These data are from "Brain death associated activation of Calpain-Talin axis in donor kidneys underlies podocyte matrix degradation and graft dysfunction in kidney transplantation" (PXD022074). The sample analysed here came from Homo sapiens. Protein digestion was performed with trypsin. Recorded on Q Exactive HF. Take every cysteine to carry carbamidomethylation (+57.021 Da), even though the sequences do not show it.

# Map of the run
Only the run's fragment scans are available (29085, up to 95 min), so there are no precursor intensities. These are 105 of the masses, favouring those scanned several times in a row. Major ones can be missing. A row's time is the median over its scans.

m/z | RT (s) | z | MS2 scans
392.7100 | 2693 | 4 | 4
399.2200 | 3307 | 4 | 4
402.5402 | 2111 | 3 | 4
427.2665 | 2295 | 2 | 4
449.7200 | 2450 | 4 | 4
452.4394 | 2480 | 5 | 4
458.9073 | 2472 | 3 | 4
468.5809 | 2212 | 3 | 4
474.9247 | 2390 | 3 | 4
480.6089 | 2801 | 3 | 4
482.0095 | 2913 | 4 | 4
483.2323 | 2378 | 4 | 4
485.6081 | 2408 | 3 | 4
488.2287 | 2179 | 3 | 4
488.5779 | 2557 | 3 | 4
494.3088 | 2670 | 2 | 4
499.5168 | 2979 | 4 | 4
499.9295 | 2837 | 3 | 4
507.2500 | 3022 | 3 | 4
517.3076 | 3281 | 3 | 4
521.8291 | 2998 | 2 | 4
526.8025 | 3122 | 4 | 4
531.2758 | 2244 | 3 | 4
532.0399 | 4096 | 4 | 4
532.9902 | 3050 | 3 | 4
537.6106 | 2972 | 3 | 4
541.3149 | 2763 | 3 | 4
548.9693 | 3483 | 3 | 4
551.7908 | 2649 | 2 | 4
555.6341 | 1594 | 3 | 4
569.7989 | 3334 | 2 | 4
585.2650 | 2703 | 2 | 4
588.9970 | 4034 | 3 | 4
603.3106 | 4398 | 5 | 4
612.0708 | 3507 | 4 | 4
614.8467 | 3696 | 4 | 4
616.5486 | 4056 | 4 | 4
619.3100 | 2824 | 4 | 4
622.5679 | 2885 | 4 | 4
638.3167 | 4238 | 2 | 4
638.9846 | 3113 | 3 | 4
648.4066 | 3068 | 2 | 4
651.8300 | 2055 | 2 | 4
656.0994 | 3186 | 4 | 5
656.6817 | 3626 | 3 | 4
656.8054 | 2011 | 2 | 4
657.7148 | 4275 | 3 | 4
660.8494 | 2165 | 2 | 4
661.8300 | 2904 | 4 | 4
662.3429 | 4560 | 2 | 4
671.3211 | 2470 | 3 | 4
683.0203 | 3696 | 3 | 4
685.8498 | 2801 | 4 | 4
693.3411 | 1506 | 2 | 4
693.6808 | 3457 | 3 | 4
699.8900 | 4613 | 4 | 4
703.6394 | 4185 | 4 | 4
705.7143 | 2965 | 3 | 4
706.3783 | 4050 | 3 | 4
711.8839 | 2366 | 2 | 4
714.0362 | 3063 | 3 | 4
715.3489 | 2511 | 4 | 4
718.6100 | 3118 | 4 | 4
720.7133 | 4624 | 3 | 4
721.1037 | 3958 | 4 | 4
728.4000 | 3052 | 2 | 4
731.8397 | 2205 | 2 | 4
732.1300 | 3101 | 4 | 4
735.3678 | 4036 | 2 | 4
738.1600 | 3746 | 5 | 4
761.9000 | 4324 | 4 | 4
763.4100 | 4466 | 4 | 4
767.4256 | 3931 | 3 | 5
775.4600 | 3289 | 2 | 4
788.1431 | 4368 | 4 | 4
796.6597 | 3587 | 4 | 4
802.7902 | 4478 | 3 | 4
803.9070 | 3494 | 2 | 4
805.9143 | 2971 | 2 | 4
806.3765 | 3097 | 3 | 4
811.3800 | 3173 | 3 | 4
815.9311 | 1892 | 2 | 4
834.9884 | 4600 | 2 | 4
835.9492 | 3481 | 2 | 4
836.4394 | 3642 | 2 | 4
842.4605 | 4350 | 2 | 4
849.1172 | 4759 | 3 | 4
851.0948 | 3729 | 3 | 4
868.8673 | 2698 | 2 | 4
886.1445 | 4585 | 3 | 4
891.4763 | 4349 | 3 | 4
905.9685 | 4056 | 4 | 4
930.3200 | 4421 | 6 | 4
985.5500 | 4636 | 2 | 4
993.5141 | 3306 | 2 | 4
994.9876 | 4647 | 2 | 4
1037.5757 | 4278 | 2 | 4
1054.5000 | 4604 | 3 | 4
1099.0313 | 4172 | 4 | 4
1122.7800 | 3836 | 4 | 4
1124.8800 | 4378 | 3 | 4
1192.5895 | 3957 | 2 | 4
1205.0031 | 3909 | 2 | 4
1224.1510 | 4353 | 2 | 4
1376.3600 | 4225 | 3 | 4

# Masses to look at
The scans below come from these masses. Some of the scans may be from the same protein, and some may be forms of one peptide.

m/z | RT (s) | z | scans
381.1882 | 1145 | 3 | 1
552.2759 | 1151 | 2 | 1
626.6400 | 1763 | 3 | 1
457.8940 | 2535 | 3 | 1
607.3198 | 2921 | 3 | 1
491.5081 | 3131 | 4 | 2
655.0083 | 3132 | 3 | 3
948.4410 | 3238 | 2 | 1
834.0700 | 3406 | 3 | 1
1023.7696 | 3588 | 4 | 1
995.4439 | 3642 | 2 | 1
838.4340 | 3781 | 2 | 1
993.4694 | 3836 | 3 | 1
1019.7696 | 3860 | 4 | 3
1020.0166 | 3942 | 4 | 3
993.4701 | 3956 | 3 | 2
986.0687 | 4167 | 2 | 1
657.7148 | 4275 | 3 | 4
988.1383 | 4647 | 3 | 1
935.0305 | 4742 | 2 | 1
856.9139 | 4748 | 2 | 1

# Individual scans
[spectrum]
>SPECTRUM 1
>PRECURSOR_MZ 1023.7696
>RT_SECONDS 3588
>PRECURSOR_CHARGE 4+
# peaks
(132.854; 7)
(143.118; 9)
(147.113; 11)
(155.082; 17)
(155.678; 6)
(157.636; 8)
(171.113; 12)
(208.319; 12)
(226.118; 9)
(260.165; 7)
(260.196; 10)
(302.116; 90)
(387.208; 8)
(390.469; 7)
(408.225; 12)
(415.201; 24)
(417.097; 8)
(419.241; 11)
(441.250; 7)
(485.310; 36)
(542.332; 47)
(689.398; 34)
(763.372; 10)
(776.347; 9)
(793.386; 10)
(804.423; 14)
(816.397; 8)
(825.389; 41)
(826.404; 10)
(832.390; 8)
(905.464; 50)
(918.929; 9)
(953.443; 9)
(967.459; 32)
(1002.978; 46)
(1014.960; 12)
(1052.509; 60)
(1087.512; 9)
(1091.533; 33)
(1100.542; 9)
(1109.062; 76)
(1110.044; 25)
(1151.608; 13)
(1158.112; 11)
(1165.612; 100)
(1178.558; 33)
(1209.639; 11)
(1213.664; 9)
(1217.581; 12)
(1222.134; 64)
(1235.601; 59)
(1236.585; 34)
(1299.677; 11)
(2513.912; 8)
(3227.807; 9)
Candidate: VAVNGVQLHYQQTGEGDHAVLLLPGM[Oxidation]LGSGETDFGPQLK (98%)
Fragment matches:
143.118 → a2
147.113 → y1
155.082 → int. PG
171.113 → b2
226.118 → int. PQ
260.196 → y2
302.116 → int. PGM[Oxidation]
415.201 → int. LPGM[Oxidation]
441.250 → b5
485.310 → y4
542.332 → y5
689.398 → y6
804.423 → y7
816.397 → y16-18^2
825.389 → y16^2
905.464 → y8
967.459 → b18^2
1002.978 → b19^2
1052.509 → b20^2
1091.533 → y10
1100.542 → b21-17^2
1109.062 → b21^2
1165.612 → b22^2
1178.558 → y11
1209.639 → b11
1217.581 → y12-18
1222.134 → b23^2
1235.601 → y12

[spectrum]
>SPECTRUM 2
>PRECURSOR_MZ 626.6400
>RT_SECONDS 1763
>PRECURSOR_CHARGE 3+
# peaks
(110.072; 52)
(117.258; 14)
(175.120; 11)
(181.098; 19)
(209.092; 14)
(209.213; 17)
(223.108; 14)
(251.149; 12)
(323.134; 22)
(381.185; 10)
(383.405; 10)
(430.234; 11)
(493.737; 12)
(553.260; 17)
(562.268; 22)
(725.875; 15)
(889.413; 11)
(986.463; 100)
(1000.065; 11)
Candidate: EPNSTILHPNGGTEQGAR (90%)
Fragment matches:
110.072 → imm H
175.120 → y1
209.092 → b2-18
251.149 → int. LH
323.134 → b3-18
493.737 → y10^2
553.260 → y11-18^2
562.268 → y11^2
725.875 → y14^2
889.413 → y9
986.463 → y10

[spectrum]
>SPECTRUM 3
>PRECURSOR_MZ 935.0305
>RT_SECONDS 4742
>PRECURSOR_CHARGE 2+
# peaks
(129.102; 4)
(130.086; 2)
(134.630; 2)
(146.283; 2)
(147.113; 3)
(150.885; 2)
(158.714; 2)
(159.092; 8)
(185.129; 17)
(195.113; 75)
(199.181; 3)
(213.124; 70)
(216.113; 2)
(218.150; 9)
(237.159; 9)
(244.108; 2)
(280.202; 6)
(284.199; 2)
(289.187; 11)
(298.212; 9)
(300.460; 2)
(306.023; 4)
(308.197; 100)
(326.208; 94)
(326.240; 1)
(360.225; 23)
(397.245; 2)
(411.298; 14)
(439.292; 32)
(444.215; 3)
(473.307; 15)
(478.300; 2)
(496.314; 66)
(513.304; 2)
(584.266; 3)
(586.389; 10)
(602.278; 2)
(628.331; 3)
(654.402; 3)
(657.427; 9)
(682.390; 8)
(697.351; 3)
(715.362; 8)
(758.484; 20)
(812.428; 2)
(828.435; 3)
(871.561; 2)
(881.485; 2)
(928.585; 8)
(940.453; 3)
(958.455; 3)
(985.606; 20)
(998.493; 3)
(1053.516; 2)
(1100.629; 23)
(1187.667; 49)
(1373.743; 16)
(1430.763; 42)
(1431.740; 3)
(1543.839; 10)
Candidate: [Delta:H(2)C(2)]-VSLLGWSDGGITALIAAAK (90%)
Fragment matches:
129.102 → y1-18
130.086 → y1-17
147.113 → y1
159.092 → imm W
185.129 → a2
195.113 → b2-18
213.124 → b2
216.113 → int. GW-28
218.150 → y2
244.108 → int. GW
284.199 → int. LLG
289.187 → y3
298.212 → a3
308.197 → b3-18
326.208 → b3
360.225 → y4
411.298 → a4
439.292 → b4
473.307 → y5
478.300 → b5-18
496.314 → b5
586.389 → y6
654.402 → a6
657.427 → y7
682.390 → b6
758.484 → y8
871.561 → y9
928.585 → y10
985.606 → y11
998.493 → b10
1100.629 → y12
1187.667 → y13
1373.743 → y14
1430.763 → y15
1543.839 → y16

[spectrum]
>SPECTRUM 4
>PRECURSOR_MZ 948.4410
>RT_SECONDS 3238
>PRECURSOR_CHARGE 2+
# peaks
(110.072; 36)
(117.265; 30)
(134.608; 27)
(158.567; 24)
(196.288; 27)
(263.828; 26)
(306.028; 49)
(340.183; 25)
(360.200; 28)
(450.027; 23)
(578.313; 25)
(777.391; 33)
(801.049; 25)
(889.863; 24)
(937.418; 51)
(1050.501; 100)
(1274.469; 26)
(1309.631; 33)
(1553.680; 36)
Candidate: GVSVDECVLCAQAFGQR (90%)
Fragment matches:
360.200 → y3
578.313 → y5
777.391 → y7
937.418 → y8
1050.501 → y9
1309.631 → y11
1553.680 → y13

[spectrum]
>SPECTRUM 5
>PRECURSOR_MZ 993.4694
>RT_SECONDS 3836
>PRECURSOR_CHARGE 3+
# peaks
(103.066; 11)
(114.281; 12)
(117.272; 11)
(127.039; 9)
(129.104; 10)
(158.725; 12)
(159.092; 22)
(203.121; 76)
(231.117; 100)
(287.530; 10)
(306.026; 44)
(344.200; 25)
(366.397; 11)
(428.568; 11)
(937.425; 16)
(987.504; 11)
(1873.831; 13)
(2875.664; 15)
Candidate: MVIWGANAYVTDEDSM[Oxidation]IYEGIRDVSK (60%); or something else (40%)
Fragment matches:
159.092 → imm W
203.121 → a2
231.117 → b2
344.200 → b3
937.425 → y16^2
1873.831 → y16

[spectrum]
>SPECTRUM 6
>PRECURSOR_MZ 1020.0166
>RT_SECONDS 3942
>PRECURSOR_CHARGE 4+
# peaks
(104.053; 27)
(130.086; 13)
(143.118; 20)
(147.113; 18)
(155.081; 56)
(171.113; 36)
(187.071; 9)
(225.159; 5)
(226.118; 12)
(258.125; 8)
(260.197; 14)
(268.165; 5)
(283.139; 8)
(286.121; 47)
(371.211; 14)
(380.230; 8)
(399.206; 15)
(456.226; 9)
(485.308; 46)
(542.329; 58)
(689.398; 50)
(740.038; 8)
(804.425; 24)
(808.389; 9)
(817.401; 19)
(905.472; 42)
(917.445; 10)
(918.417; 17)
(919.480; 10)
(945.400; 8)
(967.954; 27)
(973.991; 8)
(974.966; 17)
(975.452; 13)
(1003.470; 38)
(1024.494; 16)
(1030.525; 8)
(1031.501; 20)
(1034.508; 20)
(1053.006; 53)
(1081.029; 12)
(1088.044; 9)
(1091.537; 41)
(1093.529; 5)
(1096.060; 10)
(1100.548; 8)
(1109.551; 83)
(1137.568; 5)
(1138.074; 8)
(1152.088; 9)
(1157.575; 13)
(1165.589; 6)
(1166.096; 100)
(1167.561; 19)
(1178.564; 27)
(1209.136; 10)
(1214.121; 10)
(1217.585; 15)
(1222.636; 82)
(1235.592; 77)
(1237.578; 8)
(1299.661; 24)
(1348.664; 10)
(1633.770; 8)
Relative to scan 1, the neutral mass is about 15.01 Da lighter. Recurring here: that scan's y4, y5, y6, y7, y8, y10, y11 and y12.
Candidate: VAVN[Deamidated]GVQLHYQQTGEGDHAVLLLPGMLGSGETDFGPQLK (75%); or something else (25%)
Fragment matches:
104.053 → imm M
130.086 → y1-17
143.118 → a2
147.113 → y1
155.081 → int. PG
171.113 → b2
187.071 → int. GE
226.118 → int. PQ
260.197 → y2
268.165 → int. LPG
283.139 → int. GPQ
286.121 → int. PGM
399.206 → int. LPGM
456.226 → int. PGMLG
485.308 → y4
542.329 → y5
689.398 → y6
740.038 → b21^3
804.425 → y7
808.389 → y16-18^2
817.401 → y16^2
905.472 → y8
967.954 → b18^2
1003.470 → b19^2
1034.508 → y9
1053.006 → b20^2
1091.537 → y10
1100.548 → b21-18^2
1109.551 → b21^2
1157.575 → b22-17^2
1166.096 → b22^2
1178.564 → y11
1214.121 → b23-17^2
1217.585 → y12-18
1222.636 → b23^2
1235.592 → y12
1299.661 → b25^2
1348.664 → y13
1633.770 → y16

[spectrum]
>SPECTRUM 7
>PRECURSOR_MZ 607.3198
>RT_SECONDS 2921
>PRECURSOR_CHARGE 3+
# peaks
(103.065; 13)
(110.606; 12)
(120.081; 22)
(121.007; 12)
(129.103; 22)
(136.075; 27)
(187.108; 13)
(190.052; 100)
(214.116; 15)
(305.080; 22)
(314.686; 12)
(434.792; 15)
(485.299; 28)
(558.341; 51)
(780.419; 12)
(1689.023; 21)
Candidate: [Acetyl]-M[Oxidation]DVSGVGFPSKVPWKK (90%)
Fragment matches:
120.081 → imm F
129.103 → y1-18
187.108 → int. VS
190.052 → b1
305.080 → b2
485.299 → y8^2
558.341 → y4

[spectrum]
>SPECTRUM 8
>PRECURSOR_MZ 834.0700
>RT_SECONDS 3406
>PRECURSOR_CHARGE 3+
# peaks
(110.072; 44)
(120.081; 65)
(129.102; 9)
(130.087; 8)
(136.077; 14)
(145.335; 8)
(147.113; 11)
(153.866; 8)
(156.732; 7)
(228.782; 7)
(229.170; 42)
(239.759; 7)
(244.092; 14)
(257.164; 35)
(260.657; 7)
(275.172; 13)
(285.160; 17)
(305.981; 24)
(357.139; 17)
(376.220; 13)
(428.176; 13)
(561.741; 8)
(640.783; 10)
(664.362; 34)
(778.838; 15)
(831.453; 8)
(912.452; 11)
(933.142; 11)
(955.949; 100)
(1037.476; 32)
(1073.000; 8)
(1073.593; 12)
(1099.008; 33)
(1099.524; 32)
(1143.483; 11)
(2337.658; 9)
Candidate: ASFEELHDVDHFEIVENLTQK (90%)
Fragment matches:
110.072 → imm H
120.081 → imm F
129.102 → y1-18
130.087 → y1-17
147.113 → y1
275.172 → y2
376.220 → y3
640.783 → b11^2
778.838 → b13^2
831.453 → y7
912.452 → y15^2
1073.593 → y9

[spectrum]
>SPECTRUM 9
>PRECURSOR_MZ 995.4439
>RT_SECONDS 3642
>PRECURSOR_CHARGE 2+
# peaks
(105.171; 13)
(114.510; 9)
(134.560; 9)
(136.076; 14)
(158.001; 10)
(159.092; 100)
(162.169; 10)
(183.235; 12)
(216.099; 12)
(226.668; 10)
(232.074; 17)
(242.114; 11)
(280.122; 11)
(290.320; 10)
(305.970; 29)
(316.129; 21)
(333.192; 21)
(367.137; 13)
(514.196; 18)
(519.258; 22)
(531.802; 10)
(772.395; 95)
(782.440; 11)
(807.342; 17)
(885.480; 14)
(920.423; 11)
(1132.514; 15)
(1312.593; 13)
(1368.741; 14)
Candidate: QSWEFYQTLCQGEWK (90%)
Fragment matches:
136.076 → imm Y
159.092 → imm W
216.099 → b2
316.129 → int. WE
333.192 → y2
514.196 → b4-17
519.258 → y4
807.342 → y6
920.423 → y7
1132.514 → y9-17
1312.593 → y10

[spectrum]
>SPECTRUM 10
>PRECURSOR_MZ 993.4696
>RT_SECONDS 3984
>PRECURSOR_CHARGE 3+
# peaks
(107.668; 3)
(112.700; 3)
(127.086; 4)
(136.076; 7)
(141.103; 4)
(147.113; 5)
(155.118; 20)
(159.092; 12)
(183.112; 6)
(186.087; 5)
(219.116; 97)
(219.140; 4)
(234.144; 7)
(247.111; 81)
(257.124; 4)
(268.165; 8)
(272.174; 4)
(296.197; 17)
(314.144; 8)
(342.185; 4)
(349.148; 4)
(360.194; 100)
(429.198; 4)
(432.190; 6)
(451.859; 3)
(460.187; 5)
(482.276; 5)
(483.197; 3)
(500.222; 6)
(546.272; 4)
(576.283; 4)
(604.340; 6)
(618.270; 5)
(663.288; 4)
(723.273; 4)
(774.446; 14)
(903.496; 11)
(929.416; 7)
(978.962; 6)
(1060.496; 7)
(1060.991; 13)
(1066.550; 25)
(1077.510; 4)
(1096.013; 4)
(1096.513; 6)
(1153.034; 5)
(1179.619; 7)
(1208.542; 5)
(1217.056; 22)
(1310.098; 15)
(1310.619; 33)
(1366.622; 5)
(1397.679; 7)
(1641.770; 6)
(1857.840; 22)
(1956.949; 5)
Candidate: M[Oxidation]VIWGANAYVTDEDSMIYEGIRDVSK (99%)
Fragment matches:
136.076 → imm Y
147.113 → y1
159.092 → imm W
183.112 → b2-64
186.087 → int. AN
219.116 → a2
234.144 → y2
247.111 → b2
257.124 → int. ANA
296.197 → b3-64
314.144 → int. GANA
342.185 → b3-18
349.148 → int. NAY
360.194 → b3
482.276 → b4-64
546.272 → b4
604.340 → y5
774.446 → y7
903.496 → y8
929.416 → y16^2
978.962 → y17^2
1060.496 → y18^2
1060.991 → y18^2 isotope
1066.550 → y9
1096.013 → y19^2
1096.513 → y19^2 isotope
1153.034 → y20^2
1179.619 → y10
1208.542 → y22-17^2
1217.056 → y22^2
1310.098 → y23^2
1641.770 → y14
1857.840 → y16

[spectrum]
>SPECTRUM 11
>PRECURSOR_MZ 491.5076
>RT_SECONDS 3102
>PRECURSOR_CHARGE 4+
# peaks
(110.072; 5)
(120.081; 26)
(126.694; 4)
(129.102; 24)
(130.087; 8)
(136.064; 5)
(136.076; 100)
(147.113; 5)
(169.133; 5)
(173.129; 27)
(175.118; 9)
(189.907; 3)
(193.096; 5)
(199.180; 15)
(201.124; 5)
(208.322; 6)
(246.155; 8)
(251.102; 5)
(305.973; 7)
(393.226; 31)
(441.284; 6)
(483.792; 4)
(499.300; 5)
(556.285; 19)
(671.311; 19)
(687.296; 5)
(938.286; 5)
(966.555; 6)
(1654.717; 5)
Candidate: TRKPLEALYGYDYFAR (90%)
Fragment matches:
120.081 → imm F
136.076 → imm Y
175.118 → y1
246.155 → y2
393.226 → y3
556.285 → y4
671.311 → y5

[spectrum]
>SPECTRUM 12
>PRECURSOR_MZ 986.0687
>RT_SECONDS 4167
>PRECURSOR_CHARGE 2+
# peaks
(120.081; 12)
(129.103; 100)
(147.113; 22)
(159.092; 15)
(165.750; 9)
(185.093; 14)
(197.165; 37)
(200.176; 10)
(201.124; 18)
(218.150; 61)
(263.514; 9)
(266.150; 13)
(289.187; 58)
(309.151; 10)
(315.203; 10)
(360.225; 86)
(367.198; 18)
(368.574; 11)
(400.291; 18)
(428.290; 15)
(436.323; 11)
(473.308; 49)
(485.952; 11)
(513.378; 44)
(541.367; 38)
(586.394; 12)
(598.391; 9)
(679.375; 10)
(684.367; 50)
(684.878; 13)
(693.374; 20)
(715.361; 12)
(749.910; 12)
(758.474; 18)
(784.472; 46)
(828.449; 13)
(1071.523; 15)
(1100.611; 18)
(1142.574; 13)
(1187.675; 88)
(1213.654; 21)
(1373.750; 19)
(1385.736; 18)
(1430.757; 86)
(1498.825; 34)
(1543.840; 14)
Relative to scan 3, the neutral mass is about 102.08 Da heavier. Shared peaks include that scan's y5, y6, y8, y12, y13, y14, y15 and y16. Shifted by that mass: that scan's b2 to 315.203 (b3 here), b3 to 428.290 (b4 here), b4 to 541.367 (b5 here), b5 to 598.391 (b6 here), b6 to 784.472 (b7 here).
Candidate: KVSLLGWSDGGITALIAAAK (99%)
Fragment matches:
129.103 → y1-18
147.113 → y1
159.092 → imm W
200.176 → a2
201.124 → y2-17
218.150 → y2
289.187 → y3
315.203 → b3
360.225 → y4
400.291 → a4
428.290 → b4
473.308 → y5
513.378 → a5
541.367 → b5
586.394 → y6
598.391 → b6
684.367 → b14-18^2
693.374 → b14^2
749.910 → b15^2
758.474 → y8
784.472 → b7
1100.611 → y12
1187.675 → y13
1213.654 → b12
1373.750 → y14
1385.736 → b14
1430.757 → y15
1498.825 → b15
1543.840 → y16

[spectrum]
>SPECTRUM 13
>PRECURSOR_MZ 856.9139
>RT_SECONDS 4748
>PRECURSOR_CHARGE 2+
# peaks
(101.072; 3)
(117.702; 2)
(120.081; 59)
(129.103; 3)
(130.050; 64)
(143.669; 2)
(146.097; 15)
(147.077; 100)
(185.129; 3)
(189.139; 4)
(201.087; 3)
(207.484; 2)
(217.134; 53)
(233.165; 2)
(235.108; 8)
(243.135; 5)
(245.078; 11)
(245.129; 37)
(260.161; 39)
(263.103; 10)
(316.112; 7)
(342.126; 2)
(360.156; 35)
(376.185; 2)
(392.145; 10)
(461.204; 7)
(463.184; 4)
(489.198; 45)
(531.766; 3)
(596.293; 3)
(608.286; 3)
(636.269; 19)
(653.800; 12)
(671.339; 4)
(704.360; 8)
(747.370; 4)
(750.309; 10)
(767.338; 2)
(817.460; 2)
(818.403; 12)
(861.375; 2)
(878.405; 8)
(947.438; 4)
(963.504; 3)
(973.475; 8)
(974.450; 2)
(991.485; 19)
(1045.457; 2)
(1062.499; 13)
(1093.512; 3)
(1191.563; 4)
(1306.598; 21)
Candidate: [Delta:H(2)C(2)]-FADEFNKLAEDFLQ (90%)
Fragment matches:
101.072 → imm Q
120.081 → imm F
130.050 → y1-17
146.097 → a1
147.077 → y1
185.129 → int. LA
201.087 → int. AE
217.134 → a2
235.108 → int. DF-28
243.135 → y2-17
245.078 → int. DE
245.129 → b2
260.161 → y2
263.103 → int. DF
316.112 → int. ADE
360.156 → b3
376.185 → int. DFL
392.145 → int. DEF
461.204 → a4
463.184 → int. ADEF
489.198 → b4
531.766 → b9^2
596.293 → b10^2
636.269 → b5
653.800 → b11^2
750.309 → b6
861.375 → b7-17
878.405 → b7
973.475 → b8-18
991.485 → b8
1191.563 → b10
1306.598 → b11

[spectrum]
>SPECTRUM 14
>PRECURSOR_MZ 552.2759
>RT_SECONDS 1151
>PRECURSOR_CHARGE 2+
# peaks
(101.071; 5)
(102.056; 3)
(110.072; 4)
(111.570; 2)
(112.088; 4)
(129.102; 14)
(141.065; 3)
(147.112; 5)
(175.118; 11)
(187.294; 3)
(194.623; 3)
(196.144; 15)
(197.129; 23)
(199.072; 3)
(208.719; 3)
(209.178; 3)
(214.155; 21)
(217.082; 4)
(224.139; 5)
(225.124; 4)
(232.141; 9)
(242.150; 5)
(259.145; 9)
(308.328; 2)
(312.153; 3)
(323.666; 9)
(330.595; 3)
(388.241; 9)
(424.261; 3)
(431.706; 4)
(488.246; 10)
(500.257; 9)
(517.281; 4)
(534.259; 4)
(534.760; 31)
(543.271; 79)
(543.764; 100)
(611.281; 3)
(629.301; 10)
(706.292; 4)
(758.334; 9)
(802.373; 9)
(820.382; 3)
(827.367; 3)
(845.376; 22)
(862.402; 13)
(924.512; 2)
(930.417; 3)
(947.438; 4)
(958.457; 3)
Candidate: QLSEEERGR (99%)
Fragment matches:
101.071 → a1
102.056 → imm E
112.088 → imm R-17
175.118 → y1
199.072 → int. SE-18
214.155 → a2
217.082 → int. SE
224.139 → b2-18
225.124 → b2-17
232.141 → y2
242.150 → b2
259.145 → y4^2
312.153 → b3-17
323.666 → y5^2
388.241 → y3
431.706 → y7^2
488.246 → y8^2
500.257 → y4-17
517.281 → y4
543.271 → p-18^2
543.764 → p-17^2
629.301 → y5-17
758.334 → y6-17
845.376 → y7-17
862.402 → y7
958.457 → y8-17

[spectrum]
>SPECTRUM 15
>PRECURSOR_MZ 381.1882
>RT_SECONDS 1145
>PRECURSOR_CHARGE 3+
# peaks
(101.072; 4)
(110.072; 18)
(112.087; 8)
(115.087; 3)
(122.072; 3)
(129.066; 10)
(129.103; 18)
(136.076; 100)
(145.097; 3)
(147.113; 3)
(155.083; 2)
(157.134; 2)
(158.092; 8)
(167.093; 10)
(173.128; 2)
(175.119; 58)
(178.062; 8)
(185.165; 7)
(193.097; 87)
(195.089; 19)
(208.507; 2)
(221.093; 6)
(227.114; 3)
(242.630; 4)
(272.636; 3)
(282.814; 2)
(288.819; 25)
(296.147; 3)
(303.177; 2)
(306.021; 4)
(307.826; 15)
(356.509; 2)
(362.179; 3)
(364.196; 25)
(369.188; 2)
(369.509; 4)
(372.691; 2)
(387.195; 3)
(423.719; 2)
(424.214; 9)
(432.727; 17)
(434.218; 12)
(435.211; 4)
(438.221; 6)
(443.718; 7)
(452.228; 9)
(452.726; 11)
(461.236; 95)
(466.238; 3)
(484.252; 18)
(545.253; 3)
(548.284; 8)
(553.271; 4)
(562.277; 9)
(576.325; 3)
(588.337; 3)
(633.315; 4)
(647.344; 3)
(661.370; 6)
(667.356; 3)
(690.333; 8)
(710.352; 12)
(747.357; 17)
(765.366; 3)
Candidate: GYGHSRPPDR (99%)
Fragment matches:
110.072 → imm H
112.087 → imm R-17
136.076 → imm Y
158.092 → y1-17
167.093 → int. GH-28
175.119 → y1
193.097 → a2
195.089 → int. GH
221.093 → b2
242.630 → y4^2
288.819 → y7^3
307.826 → y8^3
362.179 → y9^3
364.196 → y6^2
369.188 → y3-18
387.195 → y3
423.719 → y7-18^2
424.214 → y7-17^2
432.727 → y7^2
438.221 → int. GHSR
452.228 → y8-18^2
452.726 → y8-17^2
461.236 → y8^2
466.238 → y4-18
484.252 → y4
710.352 → y6-17

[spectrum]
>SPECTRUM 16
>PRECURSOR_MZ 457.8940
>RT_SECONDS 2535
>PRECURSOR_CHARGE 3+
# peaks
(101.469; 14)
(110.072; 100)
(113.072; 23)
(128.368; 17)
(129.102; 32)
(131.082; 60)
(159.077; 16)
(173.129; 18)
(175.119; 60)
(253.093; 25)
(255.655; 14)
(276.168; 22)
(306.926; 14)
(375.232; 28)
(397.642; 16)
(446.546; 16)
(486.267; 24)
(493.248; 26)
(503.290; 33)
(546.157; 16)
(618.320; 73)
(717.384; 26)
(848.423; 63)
Candidate: GTLDHMVDQVTR (99%)
Fragment matches:
110.072 → imm H
131.082 → a2
159.077 → b2
175.119 → y1
253.093 → int. DH
276.168 → y2
375.232 → y3
486.267 → y4-17
493.248 → y8^2
503.290 → y4
618.320 → y5
717.384 → y6
848.423 → y7

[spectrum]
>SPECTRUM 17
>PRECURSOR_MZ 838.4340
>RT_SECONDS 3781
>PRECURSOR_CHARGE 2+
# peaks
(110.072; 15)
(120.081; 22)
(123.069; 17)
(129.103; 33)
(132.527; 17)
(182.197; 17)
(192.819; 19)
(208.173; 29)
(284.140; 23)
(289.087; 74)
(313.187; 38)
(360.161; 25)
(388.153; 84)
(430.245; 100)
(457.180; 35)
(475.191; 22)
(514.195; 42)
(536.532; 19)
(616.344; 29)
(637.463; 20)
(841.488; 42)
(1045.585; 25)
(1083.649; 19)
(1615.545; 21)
Candidate: [Acetyl]-MDVSGVGFPSKVPWK (90%)
Fragment matches:
120.081 → imm F
129.103 → y1-18
284.140 → int. PW
289.087 → b2
313.187 → int. PSK
360.161 → a3
388.153 → b3
430.245 → y3
457.180 → b4-18
475.191 → b4
514.195 → b5-18
841.488 → y7
1045.585 → y9

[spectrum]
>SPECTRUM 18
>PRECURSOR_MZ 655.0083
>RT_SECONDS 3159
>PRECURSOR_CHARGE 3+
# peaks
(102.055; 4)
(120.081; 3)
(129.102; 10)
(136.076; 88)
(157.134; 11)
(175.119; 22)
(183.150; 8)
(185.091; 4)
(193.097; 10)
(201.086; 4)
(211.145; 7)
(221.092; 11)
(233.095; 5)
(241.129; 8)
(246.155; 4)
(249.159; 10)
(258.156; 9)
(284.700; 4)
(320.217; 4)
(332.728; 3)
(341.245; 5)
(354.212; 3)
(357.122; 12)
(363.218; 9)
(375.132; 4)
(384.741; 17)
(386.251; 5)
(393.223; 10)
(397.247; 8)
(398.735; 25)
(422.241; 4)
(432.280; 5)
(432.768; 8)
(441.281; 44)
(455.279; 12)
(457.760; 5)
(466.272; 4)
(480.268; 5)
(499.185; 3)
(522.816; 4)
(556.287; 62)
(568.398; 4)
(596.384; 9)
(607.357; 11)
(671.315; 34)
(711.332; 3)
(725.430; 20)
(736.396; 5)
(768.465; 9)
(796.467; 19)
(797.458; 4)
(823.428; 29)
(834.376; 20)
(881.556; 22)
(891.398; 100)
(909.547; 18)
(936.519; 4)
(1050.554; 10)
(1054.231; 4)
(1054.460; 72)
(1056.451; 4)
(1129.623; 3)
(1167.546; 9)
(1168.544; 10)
Same neutral mass as scan 11, at another charge. Shared peaks include scan 11's y1, y2, y3, y4 and y5.
Candidate: TRKPLEALYGYDYFAR (99%)
Fragment matches:
102.055 → imm E
120.081 → imm F
136.076 → imm Y
175.119 → y1
183.150 → int. PL-28
193.097 → int. YG-28
201.086 → int. EA
211.145 → int. PL
221.092 → int. YG
241.129 → b2-17
246.155 → y2
258.156 → b2
354.212 → b6-18^2
363.218 → b6^2
386.251 → b3
393.223 → y3
398.735 → b7^2
455.279 → b8^2
466.272 → b4-17
499.185 → int. YGYD
556.287 → y4
596.384 → b5
671.315 → y5
725.430 → b6
796.467 → b7
834.376 → y6
881.556 → a8
891.398 → y7
909.547 → b8
1054.460 → y8
1129.623 → b10
1167.546 → y9
1168.544 → y9 isotope

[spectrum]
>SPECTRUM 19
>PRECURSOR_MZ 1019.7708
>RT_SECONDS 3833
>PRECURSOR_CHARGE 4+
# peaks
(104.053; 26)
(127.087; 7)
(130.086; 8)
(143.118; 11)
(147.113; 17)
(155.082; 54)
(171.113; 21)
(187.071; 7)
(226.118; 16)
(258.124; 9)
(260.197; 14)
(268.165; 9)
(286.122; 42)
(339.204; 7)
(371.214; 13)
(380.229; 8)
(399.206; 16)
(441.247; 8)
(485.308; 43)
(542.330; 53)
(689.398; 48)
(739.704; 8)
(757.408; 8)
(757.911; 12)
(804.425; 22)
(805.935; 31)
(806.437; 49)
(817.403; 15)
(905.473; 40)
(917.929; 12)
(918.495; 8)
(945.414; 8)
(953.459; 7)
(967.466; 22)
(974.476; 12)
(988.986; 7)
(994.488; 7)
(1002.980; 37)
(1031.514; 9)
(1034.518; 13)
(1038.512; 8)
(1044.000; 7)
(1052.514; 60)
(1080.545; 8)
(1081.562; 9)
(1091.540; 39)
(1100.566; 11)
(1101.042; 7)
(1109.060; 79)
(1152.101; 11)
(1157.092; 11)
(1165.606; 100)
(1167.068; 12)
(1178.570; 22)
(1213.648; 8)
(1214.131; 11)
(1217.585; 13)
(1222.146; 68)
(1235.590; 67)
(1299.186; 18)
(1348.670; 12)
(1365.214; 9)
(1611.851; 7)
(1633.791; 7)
Relative to scan 1, this peptide measures about 16.00 Da lighter. Shared peaks include that scan's y4, y5, y6, y7, y8, y10, y11 and y12. Moved by the same mass, divided by the ion's charge: scan 1's y16^2 to 817.403.
Candidate: VAVNGVQLHYQQTGEGDHAVLLLPGMLGSGETDFGPQLK (99%)
Fragment matches:
104.053 → imm M
127.087 → int. PG-28
130.086 → y1-17
143.118 → a2
147.113 → y1
155.082 → int. PG
171.113 → b2
187.071 → int. GE
226.118 → int. PQ
260.197 → y2
268.165 → int. LPG
286.122 → int. PGM
339.204 → int. PQL
399.206 → int. LPGM
441.247 → b5
485.308 → y4
542.330 → y5
689.398 → y6
739.704 → b21^3
804.425 → y7
817.403 → y16^2
905.473 → y8
967.466 → b18^2
1002.980 → b19^2
1034.518 → y9
1044.000 → b20-17^2
1052.514 → b20^2
1091.540 → y10
1109.060 → b21^2
1157.092 → b22-17^2
1165.606 → b22^2
1178.570 → y11
1217.585 → y12-18
1222.146 → b23^2
1235.590 → y12
1299.186 → b25^2
1348.670 → y13
1633.791 → y16

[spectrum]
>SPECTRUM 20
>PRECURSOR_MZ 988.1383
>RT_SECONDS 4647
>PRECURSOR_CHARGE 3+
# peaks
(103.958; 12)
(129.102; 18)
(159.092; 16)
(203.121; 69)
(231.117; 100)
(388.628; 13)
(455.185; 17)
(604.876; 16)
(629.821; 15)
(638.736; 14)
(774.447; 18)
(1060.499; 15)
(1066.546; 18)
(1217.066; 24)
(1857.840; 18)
Relative to scan 10, this peptide measures about 15.99 Da lighter. Shared peaks include that scan's y7, y9, y16, y18^2 and y22^2. Shifted by that mass: that scan's b2 to 231.117.
Candidate: MVIWGANAYVTDEDSMIYEGIRDVSK (60%); or something else (40%)
Fragment matches:
129.102 → y1-18
159.092 → imm W
203.121 → a2
231.117 → b2
774.447 → y7
1060.499 → y18^2
1066.546 → y9
1217.066 → y22^2
1857.840 → y16

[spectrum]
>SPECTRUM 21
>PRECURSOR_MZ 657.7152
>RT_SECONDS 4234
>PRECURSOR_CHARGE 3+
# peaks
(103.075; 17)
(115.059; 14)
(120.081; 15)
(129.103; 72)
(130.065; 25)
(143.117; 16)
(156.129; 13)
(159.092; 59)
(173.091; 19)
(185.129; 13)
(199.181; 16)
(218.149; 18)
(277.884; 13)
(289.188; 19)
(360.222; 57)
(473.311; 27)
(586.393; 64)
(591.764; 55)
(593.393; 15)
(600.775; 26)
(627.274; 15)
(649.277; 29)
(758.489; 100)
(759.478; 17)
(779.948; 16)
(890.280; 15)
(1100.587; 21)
The same neutral mass as scan 12, in a different charge state. Shared peaks include scan 12's y2, y3, y4, y5, y6 and y8.
Candidate: KVSLLGWSDGGITALIAAAK (90%)
Fragment matches:
129.103 → y1-18
159.092 → imm W
173.091 → int. TA
185.129 → int. AL
218.149 → y2
289.188 → y3
360.222 → y4
473.311 → y5
586.393 → y6
758.489 → y8
1100.587 → b11

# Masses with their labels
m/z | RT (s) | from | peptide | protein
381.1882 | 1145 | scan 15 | GYGHSRPPDR | BPHL
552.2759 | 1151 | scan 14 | QLSEEERGR | EMC10
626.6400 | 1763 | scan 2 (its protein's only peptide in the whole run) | EPNSTILHPNGGTEQGAR | CYBRD1 (rests on one peptide)
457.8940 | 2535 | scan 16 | GTLDHMVDQVTR | AFMID
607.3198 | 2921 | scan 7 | [Acetyl]-M[Oxidation]DVSGVGFPSKVPWKK | AFMID
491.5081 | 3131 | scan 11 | TRKPLEALYGYDYFAR | BPHL
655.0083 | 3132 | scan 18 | TRKPLEALYGYDYFAR | BPHL
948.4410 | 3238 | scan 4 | GVSVDECVLCAQAFGQR | FTCD
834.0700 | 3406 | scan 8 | ASFEELHDVDHFEIVENLTQK | AFMID
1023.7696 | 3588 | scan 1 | VAVNGVQLHYQQTGEGDHAVLLLPGM[Oxidation]LGSGETDFGPQLK | BPHL
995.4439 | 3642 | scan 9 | QSWEFYQTLCQGEWK | AFMID
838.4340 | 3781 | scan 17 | [Acetyl]-MDVSGVGFPSKVPWK | AFMID
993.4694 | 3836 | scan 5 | MVIWGANAYVTDEDSM[Oxidation]IYEGIRDVSK (uncertain) | BPHL, if the peptide is right
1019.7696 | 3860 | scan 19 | VAVNGVQLHYQQTGEGDHAVLLLPGMLGSGETDFGPQLK | BPHL
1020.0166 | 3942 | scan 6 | VAVN[Deamidated]GVQLHYQQTGEGDHAVLLLPGMLGSGETDFGPQLK (uncertain) | BPHL, if the peptide is right
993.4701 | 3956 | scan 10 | M[Oxidation]VIWGANAYVTDEDSMIYEGIRDVSK | BPHL
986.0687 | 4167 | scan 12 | KVSLLGWSDGGITALIAAAK | BPHL
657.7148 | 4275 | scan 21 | KVSLLGWSDGGITALIAAAK | BPHL
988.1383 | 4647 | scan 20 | MVIWGANAYVTDEDSMIYEGIRDVSK (uncertain) | BPHL, if the peptide is right
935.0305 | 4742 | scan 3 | [Delta:H(2)C(2)]-VSLLGWSDGGITALIAAAK | BPHL
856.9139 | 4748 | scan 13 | [Delta:H(2)C(2)]-FADEFNKLAEDFLQ | BPHL

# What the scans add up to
- Scans 1, 3, 10, 11, 12, 13, 15, 18, 19 and 21: 7 peptides of Serine hydrolase BPHL (BPHL, Q86WA6). These scans cover residues 44-82, 98-107, 132-151, 159-184, 189-204 and 278-291 of its 291 residues. Scans 5, 6 and 20 may belong here too.
- Scans 7, 8, 9, 16 and 17: 5 peptides of Kynurenine formamidase (AFMID, Q63HM1). These scans cover residues 2-17, 132-143 and 254-289 of its 303 residues.